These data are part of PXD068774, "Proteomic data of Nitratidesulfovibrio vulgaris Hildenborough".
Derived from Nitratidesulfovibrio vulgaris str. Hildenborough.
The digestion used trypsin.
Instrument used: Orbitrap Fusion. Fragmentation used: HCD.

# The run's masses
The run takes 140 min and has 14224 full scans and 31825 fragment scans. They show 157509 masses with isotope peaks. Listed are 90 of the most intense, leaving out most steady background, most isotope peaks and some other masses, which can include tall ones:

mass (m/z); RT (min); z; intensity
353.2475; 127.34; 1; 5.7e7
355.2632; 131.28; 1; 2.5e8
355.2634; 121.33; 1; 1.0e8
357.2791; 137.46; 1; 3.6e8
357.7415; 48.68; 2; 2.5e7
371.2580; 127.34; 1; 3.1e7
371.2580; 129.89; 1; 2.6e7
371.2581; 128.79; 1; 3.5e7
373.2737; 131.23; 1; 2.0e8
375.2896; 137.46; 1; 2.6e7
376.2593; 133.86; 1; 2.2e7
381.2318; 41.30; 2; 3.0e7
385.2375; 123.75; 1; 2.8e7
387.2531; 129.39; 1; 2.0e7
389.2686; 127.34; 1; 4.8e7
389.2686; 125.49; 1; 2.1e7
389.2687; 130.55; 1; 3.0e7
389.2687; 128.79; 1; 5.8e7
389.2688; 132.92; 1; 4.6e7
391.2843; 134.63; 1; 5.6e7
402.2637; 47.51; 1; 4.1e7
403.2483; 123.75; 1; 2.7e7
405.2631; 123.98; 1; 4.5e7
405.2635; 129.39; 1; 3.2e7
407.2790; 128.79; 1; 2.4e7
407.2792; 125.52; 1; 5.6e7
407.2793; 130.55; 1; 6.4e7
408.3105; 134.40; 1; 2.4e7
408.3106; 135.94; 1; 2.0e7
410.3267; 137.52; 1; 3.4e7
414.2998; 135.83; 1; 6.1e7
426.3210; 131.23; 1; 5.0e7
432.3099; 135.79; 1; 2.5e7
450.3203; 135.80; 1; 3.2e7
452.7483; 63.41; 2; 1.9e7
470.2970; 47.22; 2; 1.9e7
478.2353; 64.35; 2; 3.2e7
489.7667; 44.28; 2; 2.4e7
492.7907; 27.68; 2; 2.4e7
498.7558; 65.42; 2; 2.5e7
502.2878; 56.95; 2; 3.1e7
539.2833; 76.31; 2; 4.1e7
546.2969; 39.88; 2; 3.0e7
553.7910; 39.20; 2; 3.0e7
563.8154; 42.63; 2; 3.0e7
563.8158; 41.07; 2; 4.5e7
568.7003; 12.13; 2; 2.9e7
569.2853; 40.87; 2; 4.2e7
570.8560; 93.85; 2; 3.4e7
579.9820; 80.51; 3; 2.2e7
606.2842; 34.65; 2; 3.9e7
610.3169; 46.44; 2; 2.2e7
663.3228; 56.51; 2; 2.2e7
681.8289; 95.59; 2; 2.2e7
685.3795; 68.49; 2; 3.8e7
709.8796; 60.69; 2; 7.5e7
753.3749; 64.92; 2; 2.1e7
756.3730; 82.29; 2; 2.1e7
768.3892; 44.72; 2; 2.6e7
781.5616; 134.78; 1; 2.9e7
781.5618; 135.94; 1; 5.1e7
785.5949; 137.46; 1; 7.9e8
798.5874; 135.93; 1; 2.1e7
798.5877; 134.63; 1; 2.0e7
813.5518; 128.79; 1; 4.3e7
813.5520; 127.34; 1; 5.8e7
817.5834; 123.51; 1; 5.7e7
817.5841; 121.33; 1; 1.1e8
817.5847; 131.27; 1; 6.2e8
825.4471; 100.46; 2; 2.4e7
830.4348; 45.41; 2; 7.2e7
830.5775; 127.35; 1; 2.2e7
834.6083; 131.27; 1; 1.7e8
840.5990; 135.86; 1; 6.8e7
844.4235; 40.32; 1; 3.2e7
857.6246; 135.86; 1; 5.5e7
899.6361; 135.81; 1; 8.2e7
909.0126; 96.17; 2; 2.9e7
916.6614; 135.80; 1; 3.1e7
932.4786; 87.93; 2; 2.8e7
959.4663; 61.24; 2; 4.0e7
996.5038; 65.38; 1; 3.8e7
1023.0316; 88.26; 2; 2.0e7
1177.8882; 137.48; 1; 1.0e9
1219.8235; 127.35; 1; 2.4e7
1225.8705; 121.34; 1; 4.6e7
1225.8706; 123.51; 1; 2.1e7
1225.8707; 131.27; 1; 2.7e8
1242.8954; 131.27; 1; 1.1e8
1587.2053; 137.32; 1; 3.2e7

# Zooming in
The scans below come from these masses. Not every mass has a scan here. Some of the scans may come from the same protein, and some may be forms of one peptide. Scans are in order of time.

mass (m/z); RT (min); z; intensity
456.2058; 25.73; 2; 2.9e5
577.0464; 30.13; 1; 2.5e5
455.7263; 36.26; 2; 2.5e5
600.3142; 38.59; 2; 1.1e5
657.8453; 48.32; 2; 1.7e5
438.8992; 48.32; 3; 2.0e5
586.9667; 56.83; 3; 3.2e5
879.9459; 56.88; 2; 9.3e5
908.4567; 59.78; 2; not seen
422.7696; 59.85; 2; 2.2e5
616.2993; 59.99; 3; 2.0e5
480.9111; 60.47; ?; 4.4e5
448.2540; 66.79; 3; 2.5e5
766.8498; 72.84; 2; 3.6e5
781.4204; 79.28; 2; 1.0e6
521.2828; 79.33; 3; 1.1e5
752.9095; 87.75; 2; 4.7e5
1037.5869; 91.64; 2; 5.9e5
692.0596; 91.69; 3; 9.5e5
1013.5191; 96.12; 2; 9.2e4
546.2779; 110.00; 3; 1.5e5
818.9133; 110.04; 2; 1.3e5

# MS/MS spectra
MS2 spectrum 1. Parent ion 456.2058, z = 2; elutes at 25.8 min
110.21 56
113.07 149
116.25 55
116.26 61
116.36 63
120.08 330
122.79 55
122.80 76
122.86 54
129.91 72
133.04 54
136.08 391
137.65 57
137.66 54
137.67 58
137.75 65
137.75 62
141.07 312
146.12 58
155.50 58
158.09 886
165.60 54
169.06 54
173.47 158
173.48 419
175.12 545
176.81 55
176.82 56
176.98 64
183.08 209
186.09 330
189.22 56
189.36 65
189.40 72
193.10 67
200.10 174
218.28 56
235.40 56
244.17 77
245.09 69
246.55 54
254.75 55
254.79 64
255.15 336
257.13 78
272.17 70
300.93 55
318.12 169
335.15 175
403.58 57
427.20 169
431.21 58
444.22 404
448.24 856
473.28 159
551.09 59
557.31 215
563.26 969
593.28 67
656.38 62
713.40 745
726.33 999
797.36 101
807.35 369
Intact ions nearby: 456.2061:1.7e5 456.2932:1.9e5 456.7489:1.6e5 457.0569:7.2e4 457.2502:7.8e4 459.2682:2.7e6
Fragment ions: 175.12 = y1, 335.15 = y2, 448.24 = y3, 563.26 = y4, 726.33 = y5, 797.36 = y6, 186.09 = b2, 318.12 = y2-NH3, 431.21 = y3-NH3, 169.06 = b2-NH3, 158.09 = a2, 133.04 = Imm-C(cam), 136.08 = Imm-Y
Peptide call: NAYDLC[Carbamidomethyl]R
Assignment confidence: near certain, 99%
Probably co-isolated: AQGVLPGDR, charge 2, m/z 456.75; its peaks: 200.10 = b2, 257.13 = b3, 444.22 = y4, 557.31 = y5, 656.38 = y6, 713.40 = y7

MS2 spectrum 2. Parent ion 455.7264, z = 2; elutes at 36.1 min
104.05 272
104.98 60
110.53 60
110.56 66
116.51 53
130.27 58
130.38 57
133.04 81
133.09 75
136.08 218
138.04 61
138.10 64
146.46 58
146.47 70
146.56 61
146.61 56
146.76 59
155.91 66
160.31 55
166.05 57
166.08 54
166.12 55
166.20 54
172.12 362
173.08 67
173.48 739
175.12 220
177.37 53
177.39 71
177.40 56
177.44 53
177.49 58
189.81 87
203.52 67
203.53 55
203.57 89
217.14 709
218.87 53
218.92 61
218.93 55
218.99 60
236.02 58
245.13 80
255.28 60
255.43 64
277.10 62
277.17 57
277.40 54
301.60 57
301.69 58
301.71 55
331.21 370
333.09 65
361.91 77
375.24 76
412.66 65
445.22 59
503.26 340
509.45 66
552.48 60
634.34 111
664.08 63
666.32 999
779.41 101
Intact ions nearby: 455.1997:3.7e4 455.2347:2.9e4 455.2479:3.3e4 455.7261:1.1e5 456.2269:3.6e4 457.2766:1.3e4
Fragment ions: 175.12 = y1, 331.21 = y3, 503.26 = y5, 666.32 = y6, 779.41 = y7, 245.13 = b2, 217.14 = a2, 104.05 = Imm-M, 136.08 = Imm-Y
Peptide call: MLYGDGVR
Assignment confidence: near certain, 99%

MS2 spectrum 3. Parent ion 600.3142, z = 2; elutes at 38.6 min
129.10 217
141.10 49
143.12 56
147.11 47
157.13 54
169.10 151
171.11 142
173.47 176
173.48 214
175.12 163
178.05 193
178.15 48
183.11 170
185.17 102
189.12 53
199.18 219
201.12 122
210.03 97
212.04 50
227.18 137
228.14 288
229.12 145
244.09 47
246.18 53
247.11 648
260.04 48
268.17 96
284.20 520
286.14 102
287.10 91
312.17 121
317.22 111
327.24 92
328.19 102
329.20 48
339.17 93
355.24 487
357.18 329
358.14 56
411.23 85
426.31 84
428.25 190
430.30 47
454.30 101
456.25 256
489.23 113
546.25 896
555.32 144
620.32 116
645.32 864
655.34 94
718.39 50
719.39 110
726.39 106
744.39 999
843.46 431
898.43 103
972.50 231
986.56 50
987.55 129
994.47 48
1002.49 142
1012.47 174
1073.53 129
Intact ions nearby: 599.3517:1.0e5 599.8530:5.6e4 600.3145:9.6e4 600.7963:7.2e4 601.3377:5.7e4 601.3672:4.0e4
Fragment ions: 175.12 = y1, 329.20 = y3, 489.23 = y4, 546.25 = y5, 645.32 = y6, 744.39 = y7, 843.46 = y8, 972.50 = y9, 228.14 = b3, 357.18 = b4, 456.25 = b5, 555.32 = b6, 312.17 = y3-NH3, 339.17 = b4-H2O, 428.25 = a5, 201.12 = int VE-CO, 229.12 = int VE, 286.14 = int GVE, 328.19 = int VEV, 355.24 = int VVVG
Peptide call: AGVEVVVGC[Carbamidomethyl]PGR
Assignment confidence: near certain, 99%

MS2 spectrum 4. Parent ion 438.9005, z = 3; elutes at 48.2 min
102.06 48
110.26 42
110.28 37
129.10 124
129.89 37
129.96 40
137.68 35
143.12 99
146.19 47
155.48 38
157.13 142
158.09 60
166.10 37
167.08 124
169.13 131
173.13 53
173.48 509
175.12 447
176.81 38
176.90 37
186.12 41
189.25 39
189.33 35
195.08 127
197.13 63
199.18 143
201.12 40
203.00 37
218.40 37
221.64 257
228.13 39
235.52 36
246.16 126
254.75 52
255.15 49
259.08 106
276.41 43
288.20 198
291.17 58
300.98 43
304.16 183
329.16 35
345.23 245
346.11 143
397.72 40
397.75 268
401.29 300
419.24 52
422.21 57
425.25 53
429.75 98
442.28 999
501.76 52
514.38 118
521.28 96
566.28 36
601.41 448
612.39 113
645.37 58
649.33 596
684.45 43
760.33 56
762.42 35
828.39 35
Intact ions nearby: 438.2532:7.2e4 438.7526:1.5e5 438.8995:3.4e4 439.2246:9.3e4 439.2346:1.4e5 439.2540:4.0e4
Fragment ions: 175.12 = y1, 246.16 = y2, 345.23 = y3, 442.28 = y4, 221.64 = y4++, 612.39 = y6, 760.33 = b7, 158.09 = y1-NH3, 425.25 = y4-NH3, 102.06 = Imm-E
Peptide call: DKC[Carbamidomethyl]VEAGLPVAR
Assignment confidence: near certain, 99%
Probably co-isolated: GGLGAVMGSK, charge 2, m/z 438.73; its peaks: 228.13 = b3, 291.17 = y3, 422.21 = y4, 521.28 = y5, 649.33 = y7, 762.42 = y8

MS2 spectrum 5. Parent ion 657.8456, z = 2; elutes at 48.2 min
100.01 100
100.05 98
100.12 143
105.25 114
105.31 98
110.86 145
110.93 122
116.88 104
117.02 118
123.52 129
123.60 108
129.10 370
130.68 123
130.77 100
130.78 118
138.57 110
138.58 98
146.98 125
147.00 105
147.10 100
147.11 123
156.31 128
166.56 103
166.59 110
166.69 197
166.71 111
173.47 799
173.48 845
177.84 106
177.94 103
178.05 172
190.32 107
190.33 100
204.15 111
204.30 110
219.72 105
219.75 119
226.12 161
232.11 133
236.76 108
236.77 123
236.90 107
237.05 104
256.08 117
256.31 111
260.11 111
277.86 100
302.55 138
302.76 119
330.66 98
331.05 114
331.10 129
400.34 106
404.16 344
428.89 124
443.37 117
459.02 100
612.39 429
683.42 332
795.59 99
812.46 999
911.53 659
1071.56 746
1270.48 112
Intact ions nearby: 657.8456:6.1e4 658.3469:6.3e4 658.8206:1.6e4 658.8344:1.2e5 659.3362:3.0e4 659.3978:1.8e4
Fragment ions: 612.39 = y6, 683.42 = y7, 812.46 = y8, 911.53 = y9, 1071.56 = y10, 404.16 = b3, 226.12 = b2-H2O
Peptide call: DKC[Carbamidomethyl]VEAGLPVAR
Assignment confidence: very likely, 90%

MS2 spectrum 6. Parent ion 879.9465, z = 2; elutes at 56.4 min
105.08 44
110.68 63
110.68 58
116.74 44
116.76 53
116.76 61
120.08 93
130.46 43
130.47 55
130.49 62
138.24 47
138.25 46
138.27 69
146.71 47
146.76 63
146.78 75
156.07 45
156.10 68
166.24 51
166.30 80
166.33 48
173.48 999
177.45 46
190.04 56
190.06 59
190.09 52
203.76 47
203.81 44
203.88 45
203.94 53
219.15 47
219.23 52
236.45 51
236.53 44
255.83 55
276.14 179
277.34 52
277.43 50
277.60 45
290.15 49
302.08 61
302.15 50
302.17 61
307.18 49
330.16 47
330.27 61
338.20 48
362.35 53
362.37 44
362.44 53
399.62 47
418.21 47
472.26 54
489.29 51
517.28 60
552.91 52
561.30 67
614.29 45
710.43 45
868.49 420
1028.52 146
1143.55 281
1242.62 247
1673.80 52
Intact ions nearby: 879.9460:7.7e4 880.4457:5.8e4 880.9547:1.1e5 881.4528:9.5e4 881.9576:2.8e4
Fragment ions: 561.30 = y5, 868.49 = y8, 1028.52 = y9, 1143.55 = y10, 1242.62 = y11, 290.15 = b3, 418.21 = b4, 517.28 = b5, 489.29 = a5, 120.08 = Imm-F
Peptide call: AAFQVVDC[Carbamidomethyl]PPLTQQGK
Assignment confidence: very likely, 90%

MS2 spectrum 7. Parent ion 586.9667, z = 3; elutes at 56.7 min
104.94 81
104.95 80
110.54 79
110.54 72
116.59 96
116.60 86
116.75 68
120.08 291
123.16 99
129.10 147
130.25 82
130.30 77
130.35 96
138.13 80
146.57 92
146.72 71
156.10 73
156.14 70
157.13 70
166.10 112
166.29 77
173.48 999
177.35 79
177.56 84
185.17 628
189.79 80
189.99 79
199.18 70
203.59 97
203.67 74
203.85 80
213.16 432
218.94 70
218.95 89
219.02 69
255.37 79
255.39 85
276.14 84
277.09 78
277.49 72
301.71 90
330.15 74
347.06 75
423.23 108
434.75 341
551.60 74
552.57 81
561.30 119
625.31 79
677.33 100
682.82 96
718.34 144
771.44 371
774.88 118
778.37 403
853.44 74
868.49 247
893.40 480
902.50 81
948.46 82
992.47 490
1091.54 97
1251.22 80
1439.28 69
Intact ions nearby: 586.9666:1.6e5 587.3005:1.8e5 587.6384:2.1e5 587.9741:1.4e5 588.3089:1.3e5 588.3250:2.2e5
Fragment ions: 561.30 = y5, 771.44 = y7, 868.49 = y8, 434.75 = y8++, 129.10 = y1-H2O, 120.08 = Imm-F
Peptide call: AAFQVVDC[Carbamidomethyl]PPLTQQGK
Assignment confidence: toss-up, 60%

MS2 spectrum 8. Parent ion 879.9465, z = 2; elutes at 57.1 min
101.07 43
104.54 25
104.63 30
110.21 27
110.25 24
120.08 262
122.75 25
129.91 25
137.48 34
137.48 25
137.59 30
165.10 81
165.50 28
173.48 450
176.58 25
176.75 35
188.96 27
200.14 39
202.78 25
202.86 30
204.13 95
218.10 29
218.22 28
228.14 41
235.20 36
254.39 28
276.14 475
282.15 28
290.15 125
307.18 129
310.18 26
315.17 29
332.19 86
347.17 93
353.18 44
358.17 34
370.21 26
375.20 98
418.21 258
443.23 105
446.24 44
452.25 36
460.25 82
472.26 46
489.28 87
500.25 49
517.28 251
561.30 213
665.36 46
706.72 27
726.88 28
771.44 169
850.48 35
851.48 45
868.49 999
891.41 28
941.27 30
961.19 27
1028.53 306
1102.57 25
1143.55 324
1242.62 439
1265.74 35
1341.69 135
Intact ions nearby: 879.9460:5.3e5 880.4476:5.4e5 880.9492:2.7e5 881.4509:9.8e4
Same precursor as scan 6. The peaks in common include that scan's b3, b4, b5, y5, y8, y9, y10 and y11.
Fragment ions: 204.13 = y2, 332.19 = y3, 460.25 = y4, 561.30 = y5, 771.44 = y7, 868.49 = y8, 1028.53 = y9, 1143.55 = y10, 1242.62 = y11, 1341.69 = y12, 290.15 = b3, 418.21 = b4, 517.28 = b5, 891.41 = b8, 315.17 = y3-NH3, 443.23 = y4-NH3, 850.48 = y8-H2O, 500.25 = b5-NH3, 489.28 = a5, 200.14 = int QV-CO, 228.14 = int QV, 276.14 = int FQ, 347.17 = int AFQ, 358.17 = int TQQ, 375.20 = int FQV, 446.24 = int AFQV, 665.36 = int PPLTQQ, 101.07 = Imm-Q, 120.08 = Imm-F
Peptide call: AAFQVVDC[Carbamidomethyl]PPLTQQGK
Assignment confidence: near certain, 99%

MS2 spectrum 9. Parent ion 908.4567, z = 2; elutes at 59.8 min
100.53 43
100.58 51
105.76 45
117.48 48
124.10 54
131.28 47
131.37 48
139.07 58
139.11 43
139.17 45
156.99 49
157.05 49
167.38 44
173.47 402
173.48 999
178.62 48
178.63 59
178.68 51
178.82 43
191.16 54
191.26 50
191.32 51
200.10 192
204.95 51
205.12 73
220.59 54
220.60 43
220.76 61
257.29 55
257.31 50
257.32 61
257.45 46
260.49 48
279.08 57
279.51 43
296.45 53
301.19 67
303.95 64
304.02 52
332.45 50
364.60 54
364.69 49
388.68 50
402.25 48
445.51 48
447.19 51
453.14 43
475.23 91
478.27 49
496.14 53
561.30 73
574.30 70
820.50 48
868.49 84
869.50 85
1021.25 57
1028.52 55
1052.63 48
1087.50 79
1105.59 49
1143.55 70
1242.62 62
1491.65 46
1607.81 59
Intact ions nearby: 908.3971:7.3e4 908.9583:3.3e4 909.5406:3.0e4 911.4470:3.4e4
Fragment ions: 561.30 = y5, 868.49 = y8, 1028.52 = y9, 1143.55 = y10, 1242.62 = y11, 200.10 = b2, 475.23 = b4, 574.30 = b5, 869.50 = y8 isotope
Peptide call: [Carbamidomethyl]-AAFQVVDC[Carbamidomethyl]PPLTQQGK
Assignment confidence: long shot, 35%

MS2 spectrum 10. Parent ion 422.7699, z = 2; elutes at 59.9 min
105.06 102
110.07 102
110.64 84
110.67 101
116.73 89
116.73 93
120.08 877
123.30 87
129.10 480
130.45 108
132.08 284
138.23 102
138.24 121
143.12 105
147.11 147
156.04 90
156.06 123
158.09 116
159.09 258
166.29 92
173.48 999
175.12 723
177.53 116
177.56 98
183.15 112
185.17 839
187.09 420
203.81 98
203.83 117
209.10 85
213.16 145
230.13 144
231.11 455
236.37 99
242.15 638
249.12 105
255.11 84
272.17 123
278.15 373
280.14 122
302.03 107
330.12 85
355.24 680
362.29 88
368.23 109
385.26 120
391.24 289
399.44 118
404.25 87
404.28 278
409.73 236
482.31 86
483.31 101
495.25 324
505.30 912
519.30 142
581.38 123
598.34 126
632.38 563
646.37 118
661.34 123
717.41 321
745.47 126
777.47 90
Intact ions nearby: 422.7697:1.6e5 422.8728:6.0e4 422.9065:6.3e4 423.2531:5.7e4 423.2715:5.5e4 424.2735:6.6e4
Fragment ions: 147.11 = y1, 278.15 = y2, 391.24 = y3, 519.30 = y4, 632.38 = y5, 745.47 = y6, 213.16 = b2, 129.10 = y1-H2O, 185.17 = a2
Peptide call: VLIQIMK
Assignment confidence: near certain, 99%

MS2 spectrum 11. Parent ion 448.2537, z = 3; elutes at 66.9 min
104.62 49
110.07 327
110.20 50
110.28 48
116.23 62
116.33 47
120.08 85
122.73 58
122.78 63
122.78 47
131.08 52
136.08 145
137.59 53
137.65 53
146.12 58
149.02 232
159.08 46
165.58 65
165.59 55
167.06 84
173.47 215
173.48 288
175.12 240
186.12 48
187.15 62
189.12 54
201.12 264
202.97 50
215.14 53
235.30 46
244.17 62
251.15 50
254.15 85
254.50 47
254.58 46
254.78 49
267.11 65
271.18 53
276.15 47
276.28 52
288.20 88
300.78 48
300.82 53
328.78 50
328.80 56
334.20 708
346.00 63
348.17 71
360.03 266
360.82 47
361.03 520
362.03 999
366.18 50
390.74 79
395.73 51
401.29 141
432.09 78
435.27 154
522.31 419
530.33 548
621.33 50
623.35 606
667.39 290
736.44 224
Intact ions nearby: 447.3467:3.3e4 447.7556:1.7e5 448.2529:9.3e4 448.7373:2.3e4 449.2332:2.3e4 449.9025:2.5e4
Fragment ions: none
Peptide call: no reliable match

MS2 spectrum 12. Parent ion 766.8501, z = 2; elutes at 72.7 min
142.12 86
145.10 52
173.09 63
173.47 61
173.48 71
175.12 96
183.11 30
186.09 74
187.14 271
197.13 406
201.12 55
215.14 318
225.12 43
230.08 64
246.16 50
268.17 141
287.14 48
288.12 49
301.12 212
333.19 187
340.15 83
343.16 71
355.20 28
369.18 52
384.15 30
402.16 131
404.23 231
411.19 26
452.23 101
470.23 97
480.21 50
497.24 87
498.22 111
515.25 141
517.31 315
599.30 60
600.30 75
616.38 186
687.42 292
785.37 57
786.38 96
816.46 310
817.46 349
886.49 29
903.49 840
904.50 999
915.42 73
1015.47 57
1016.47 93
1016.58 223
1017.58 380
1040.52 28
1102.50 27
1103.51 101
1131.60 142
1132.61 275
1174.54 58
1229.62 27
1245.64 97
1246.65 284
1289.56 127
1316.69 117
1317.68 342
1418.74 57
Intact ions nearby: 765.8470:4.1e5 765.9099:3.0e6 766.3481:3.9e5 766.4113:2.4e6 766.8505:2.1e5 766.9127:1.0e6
Fragment ions: 175.12 = y1, 452.23 = y4, 599.30 = y5, 785.37 = y6, 1015.47 = y8, 1102.50 = y9, 225.12 = b2-H2O, 340.15 = b3-H2O, 411.19 = b4-H2O, 498.22 = b5-H2O, 215.14 = a2, 600.30 = y5 isotope, 786.38 = y6 isotope, 1016.47 = y8 isotope, 1103.51 = y9 isotope
Peptide call: ELDASTEWFGYGR via the M+2 peak
Assignment confidence: very likely, 90%

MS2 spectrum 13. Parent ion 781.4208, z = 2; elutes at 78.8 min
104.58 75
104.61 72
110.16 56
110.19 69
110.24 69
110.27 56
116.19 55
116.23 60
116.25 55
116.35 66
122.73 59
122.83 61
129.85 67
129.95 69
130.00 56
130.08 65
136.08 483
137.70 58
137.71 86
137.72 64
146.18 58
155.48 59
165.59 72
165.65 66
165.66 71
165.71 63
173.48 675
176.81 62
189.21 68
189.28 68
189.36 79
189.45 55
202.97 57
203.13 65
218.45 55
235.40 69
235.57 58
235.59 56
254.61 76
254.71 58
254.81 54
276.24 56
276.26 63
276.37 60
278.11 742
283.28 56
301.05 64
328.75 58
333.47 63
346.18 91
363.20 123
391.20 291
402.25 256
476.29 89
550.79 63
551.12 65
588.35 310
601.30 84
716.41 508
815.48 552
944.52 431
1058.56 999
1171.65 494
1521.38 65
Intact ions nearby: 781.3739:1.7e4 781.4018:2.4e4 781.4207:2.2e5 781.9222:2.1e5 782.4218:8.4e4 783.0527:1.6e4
Fragment ions: 402.25 = y3, 588.35 = y5, 716.41 = y6, 815.48 = y7, 944.52 = y8, 1058.56 = y9, 1171.65 = y10, 278.11 = b3, 391.20 = b4, 601.30 = b6-NH3, 363.20 = a4, 136.08 = Imm-Y
Peptide call: GGYLLNEVQSVNLR
Assignment confidence: near certain, 99%

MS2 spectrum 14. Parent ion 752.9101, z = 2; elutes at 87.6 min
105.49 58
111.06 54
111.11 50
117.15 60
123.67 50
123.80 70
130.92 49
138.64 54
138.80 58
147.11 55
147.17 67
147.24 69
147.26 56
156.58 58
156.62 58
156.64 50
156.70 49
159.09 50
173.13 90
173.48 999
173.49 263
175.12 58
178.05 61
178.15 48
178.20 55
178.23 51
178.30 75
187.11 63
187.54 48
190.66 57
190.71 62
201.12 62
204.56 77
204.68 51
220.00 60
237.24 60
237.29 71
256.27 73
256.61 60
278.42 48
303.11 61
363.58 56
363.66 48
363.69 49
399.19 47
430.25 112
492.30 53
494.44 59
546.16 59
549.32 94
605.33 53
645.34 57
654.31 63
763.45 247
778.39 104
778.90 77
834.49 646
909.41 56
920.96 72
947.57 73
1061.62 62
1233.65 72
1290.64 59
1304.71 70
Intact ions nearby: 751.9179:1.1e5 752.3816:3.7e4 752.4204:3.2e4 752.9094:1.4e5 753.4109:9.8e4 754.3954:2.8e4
Fragment ions: 175.12 = y1, 492.30 = y4, 549.32 = y5, 763.45 = y7, 834.49 = y8, 947.57 = y9, 1061.62 = y10, 1304.71 = y13, 201.12 = b2, 654.31 = b7-NH3, 173.13 = a2
Peptide call: VTADGNIATLGGFLR
Assignment confidence: near certain, 99%

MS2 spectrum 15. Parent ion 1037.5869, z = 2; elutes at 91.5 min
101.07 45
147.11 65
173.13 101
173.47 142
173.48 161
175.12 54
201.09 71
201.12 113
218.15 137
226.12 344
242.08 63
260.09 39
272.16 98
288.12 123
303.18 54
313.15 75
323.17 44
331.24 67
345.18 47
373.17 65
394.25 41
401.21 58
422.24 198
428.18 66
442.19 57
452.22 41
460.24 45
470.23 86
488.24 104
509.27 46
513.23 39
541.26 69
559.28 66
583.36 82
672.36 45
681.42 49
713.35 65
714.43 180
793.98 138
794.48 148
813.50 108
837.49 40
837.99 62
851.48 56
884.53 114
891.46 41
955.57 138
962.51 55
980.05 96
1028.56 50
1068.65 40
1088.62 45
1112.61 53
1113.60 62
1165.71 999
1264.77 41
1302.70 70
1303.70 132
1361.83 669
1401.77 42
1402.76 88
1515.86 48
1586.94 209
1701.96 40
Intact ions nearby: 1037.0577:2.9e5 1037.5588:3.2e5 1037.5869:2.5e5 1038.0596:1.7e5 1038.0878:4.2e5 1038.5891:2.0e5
Fragment ions: 175.12 = y1, 303.18 = y2, 714.43 = y6, 813.50 = y7, 884.53 = y8, 955.57 = y9, 1068.65 = y10, 1165.71 = y11, 583.36 = y11++, 1264.77 = y12, 1361.83 = y13, 681.42 = y13++, 1586.94 = y15, 793.98 = y15++, 837.49 = y16++, 201.12 = b2, 272.16 = b3, 401.21 = b4, 488.24 = b5, 713.35 = b7, 470.23 = b5-H2O, 891.46 = b9-H2O, 173.13 = a2, 460.24 = a5, 201.09 = int AE, 226.12 = int PQ, 288.12 = int AES, 313.15 = int SPQ, 323.17 = int PQP, 422.24 = int PQPV, 442.19 = int ESPQ, 101.07 = Imm-Q, 794.48 = y15++ isotope, 837.99 = y16++ isotope
Peptide call: TVAESPQPVPIAAVGQLLQR
Assignment confidence: near certain, 99%
Probably co-isolated: DSGISVIVGQRPGGANYALAK, charge 2, m/z 1037.06; its peaks: 147.11 = y1, 218.15 = y2, 260.09 = b3, 331.24 = y3, 373.17 = b4, 559.28 = b6, 672.36 = b7, 1112.61 = b11, 1302.70 = y13, 1401.77 = y14

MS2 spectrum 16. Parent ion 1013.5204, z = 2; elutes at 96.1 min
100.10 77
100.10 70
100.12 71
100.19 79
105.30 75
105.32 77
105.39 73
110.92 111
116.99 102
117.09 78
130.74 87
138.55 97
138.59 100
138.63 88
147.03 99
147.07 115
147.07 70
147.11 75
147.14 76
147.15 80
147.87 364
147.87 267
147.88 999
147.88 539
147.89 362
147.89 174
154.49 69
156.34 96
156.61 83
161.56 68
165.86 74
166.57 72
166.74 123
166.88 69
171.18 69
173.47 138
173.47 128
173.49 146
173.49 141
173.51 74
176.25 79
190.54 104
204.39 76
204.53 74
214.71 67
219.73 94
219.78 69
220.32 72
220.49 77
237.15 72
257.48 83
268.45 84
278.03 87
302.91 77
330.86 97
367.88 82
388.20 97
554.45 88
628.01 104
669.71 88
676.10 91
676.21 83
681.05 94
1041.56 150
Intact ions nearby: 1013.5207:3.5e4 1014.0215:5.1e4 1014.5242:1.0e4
Fragment ions: none
Peptide call: not identified

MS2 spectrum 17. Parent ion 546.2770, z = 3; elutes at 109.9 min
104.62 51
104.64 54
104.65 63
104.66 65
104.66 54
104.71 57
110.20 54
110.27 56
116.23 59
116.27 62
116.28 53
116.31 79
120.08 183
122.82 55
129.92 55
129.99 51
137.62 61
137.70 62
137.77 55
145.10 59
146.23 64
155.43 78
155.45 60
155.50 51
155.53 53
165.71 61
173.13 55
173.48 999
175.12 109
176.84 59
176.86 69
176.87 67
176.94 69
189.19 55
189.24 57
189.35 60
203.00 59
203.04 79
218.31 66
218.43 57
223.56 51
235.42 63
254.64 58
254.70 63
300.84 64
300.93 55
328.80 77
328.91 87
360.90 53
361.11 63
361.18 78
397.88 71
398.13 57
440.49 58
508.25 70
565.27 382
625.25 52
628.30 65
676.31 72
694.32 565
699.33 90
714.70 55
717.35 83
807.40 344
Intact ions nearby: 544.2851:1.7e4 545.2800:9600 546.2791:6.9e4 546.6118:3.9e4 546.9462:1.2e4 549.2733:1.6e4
Fragment ions: 175.12 = y1, 361.18 = y3, 508.25 = y4, 565.27 = y5, 694.32 = y6, 807.40 = y7, 717.35 = b8, 676.31 = y6-H2O, 628.30 = b7-H2O, 699.33 = b8-H2O, 145.10 = a2, 120.08 = Imm-F
Peptide call: TASDTVAAIIEGFADR
Assignment confidence: very likely, 90%

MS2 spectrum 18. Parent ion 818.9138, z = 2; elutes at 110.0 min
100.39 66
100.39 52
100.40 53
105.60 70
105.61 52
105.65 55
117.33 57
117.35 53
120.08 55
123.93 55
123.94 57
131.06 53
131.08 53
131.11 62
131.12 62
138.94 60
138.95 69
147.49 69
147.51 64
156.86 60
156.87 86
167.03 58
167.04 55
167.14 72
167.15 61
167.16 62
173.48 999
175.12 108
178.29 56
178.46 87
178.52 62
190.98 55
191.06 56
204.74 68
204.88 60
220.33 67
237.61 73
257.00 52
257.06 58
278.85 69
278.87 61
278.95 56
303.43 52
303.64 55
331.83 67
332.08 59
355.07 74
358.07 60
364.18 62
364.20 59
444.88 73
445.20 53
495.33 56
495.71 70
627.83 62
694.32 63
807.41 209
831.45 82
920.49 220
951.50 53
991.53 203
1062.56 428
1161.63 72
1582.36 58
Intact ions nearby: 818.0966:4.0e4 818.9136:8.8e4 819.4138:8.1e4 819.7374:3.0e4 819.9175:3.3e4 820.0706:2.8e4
Same neutral mass as scan 17, in a different charge state and at about the same time. The peaks in common include scan 17's y1, y6 and y7.
Fragment ions: 175.12 = y1, 694.32 = y6, 807.41 = y7, 920.49 = y8, 991.53 = y9, 1062.56 = y10, 1161.63 = y11, 120.08 = Imm-F
Peptide call: TASDTVAAIIEGFADR
Assignment confidence: very likely, 90%

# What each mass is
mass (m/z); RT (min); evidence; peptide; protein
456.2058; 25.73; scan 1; NAYDLC[Carbamidomethyl]R; Conserved domain protein (Q72AK7)
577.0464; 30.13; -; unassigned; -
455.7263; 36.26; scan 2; MLYGDGVR; Conserved domain protein (Q72AK7)
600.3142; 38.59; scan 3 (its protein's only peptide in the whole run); AGVEVVVGC[Carbamidomethyl]PGR; rhlE (rests on one peptide)
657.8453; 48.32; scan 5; DKC[Carbamidomethyl]VEAGLPVAR; Conserved domain protein (Q72AK7)
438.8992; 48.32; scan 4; DKC[Carbamidomethyl]VEAGLPVAR; Conserved domain protein (Q72AK7)
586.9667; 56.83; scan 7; AAFQVVDC[Carbamidomethyl]PPLTQQGK (uncertain); Conserved domain protein (Q72AK7), if the peptide is right
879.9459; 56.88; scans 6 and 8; AAFQVVDC[Carbamidomethyl]PPLTQQGK; Conserved domain protein (Q72AK7)
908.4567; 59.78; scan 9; [Carbamidomethyl]-AAFQVVDC[Carbamidomethyl]PPLTQQGK (only a guess); Conserved domain protein (Q72AK7), if the peptide is right
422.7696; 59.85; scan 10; VLIQIMK; Uncharacterized protein (Q727V7)
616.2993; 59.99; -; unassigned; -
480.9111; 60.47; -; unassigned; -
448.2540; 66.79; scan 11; unassigned; -
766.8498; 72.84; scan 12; ELDASTEWFGYGR via the M+2 peak; Conserved domain protein (Q72AK7)
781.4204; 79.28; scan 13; GGYLLNEVQSVNLR; Conserved domain protein (Q72AK7)
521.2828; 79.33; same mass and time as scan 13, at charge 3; GGYLLNEVQSVNLR; Conserved domain protein (Q72AK7)
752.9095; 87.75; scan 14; VTADGNIATLGGFLR; Uncharacterized protein (Q727V7)
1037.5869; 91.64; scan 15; TVAESPQPVPIAAVGQLLQR; Conserved domain protein (Q72AK7)
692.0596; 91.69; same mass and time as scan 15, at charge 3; TVAESPQPVPIAAVGQLLQR; Conserved domain protein (Q72AK7)
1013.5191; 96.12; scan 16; unassigned; -
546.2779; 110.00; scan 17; TASDTVAAIIEGFADR; Uncharacterized protein (Q727V7)
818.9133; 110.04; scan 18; TASDTVAAIIEGFADR; Uncharacterized protein (Q727V7)

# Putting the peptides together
- Scans 1, 2, 4, 5, 6, 8, 12, 13 and 15: 7 peptides of Conserved domain protein (DVU_1985, Q72AK7). These scans cover residues 54-61, 86-101, 211-243, 339-350, 363-376 and 385-391 of its 418 residues. Scans 7 and 9 may belong here too.
- Scans 10, 14, 17 and 18: 3 peptides of Uncharacterized protein (DVU_2747, Q727V7). These scans cover residues 107-113, 625-639 and 849-864 of its 1014 residues.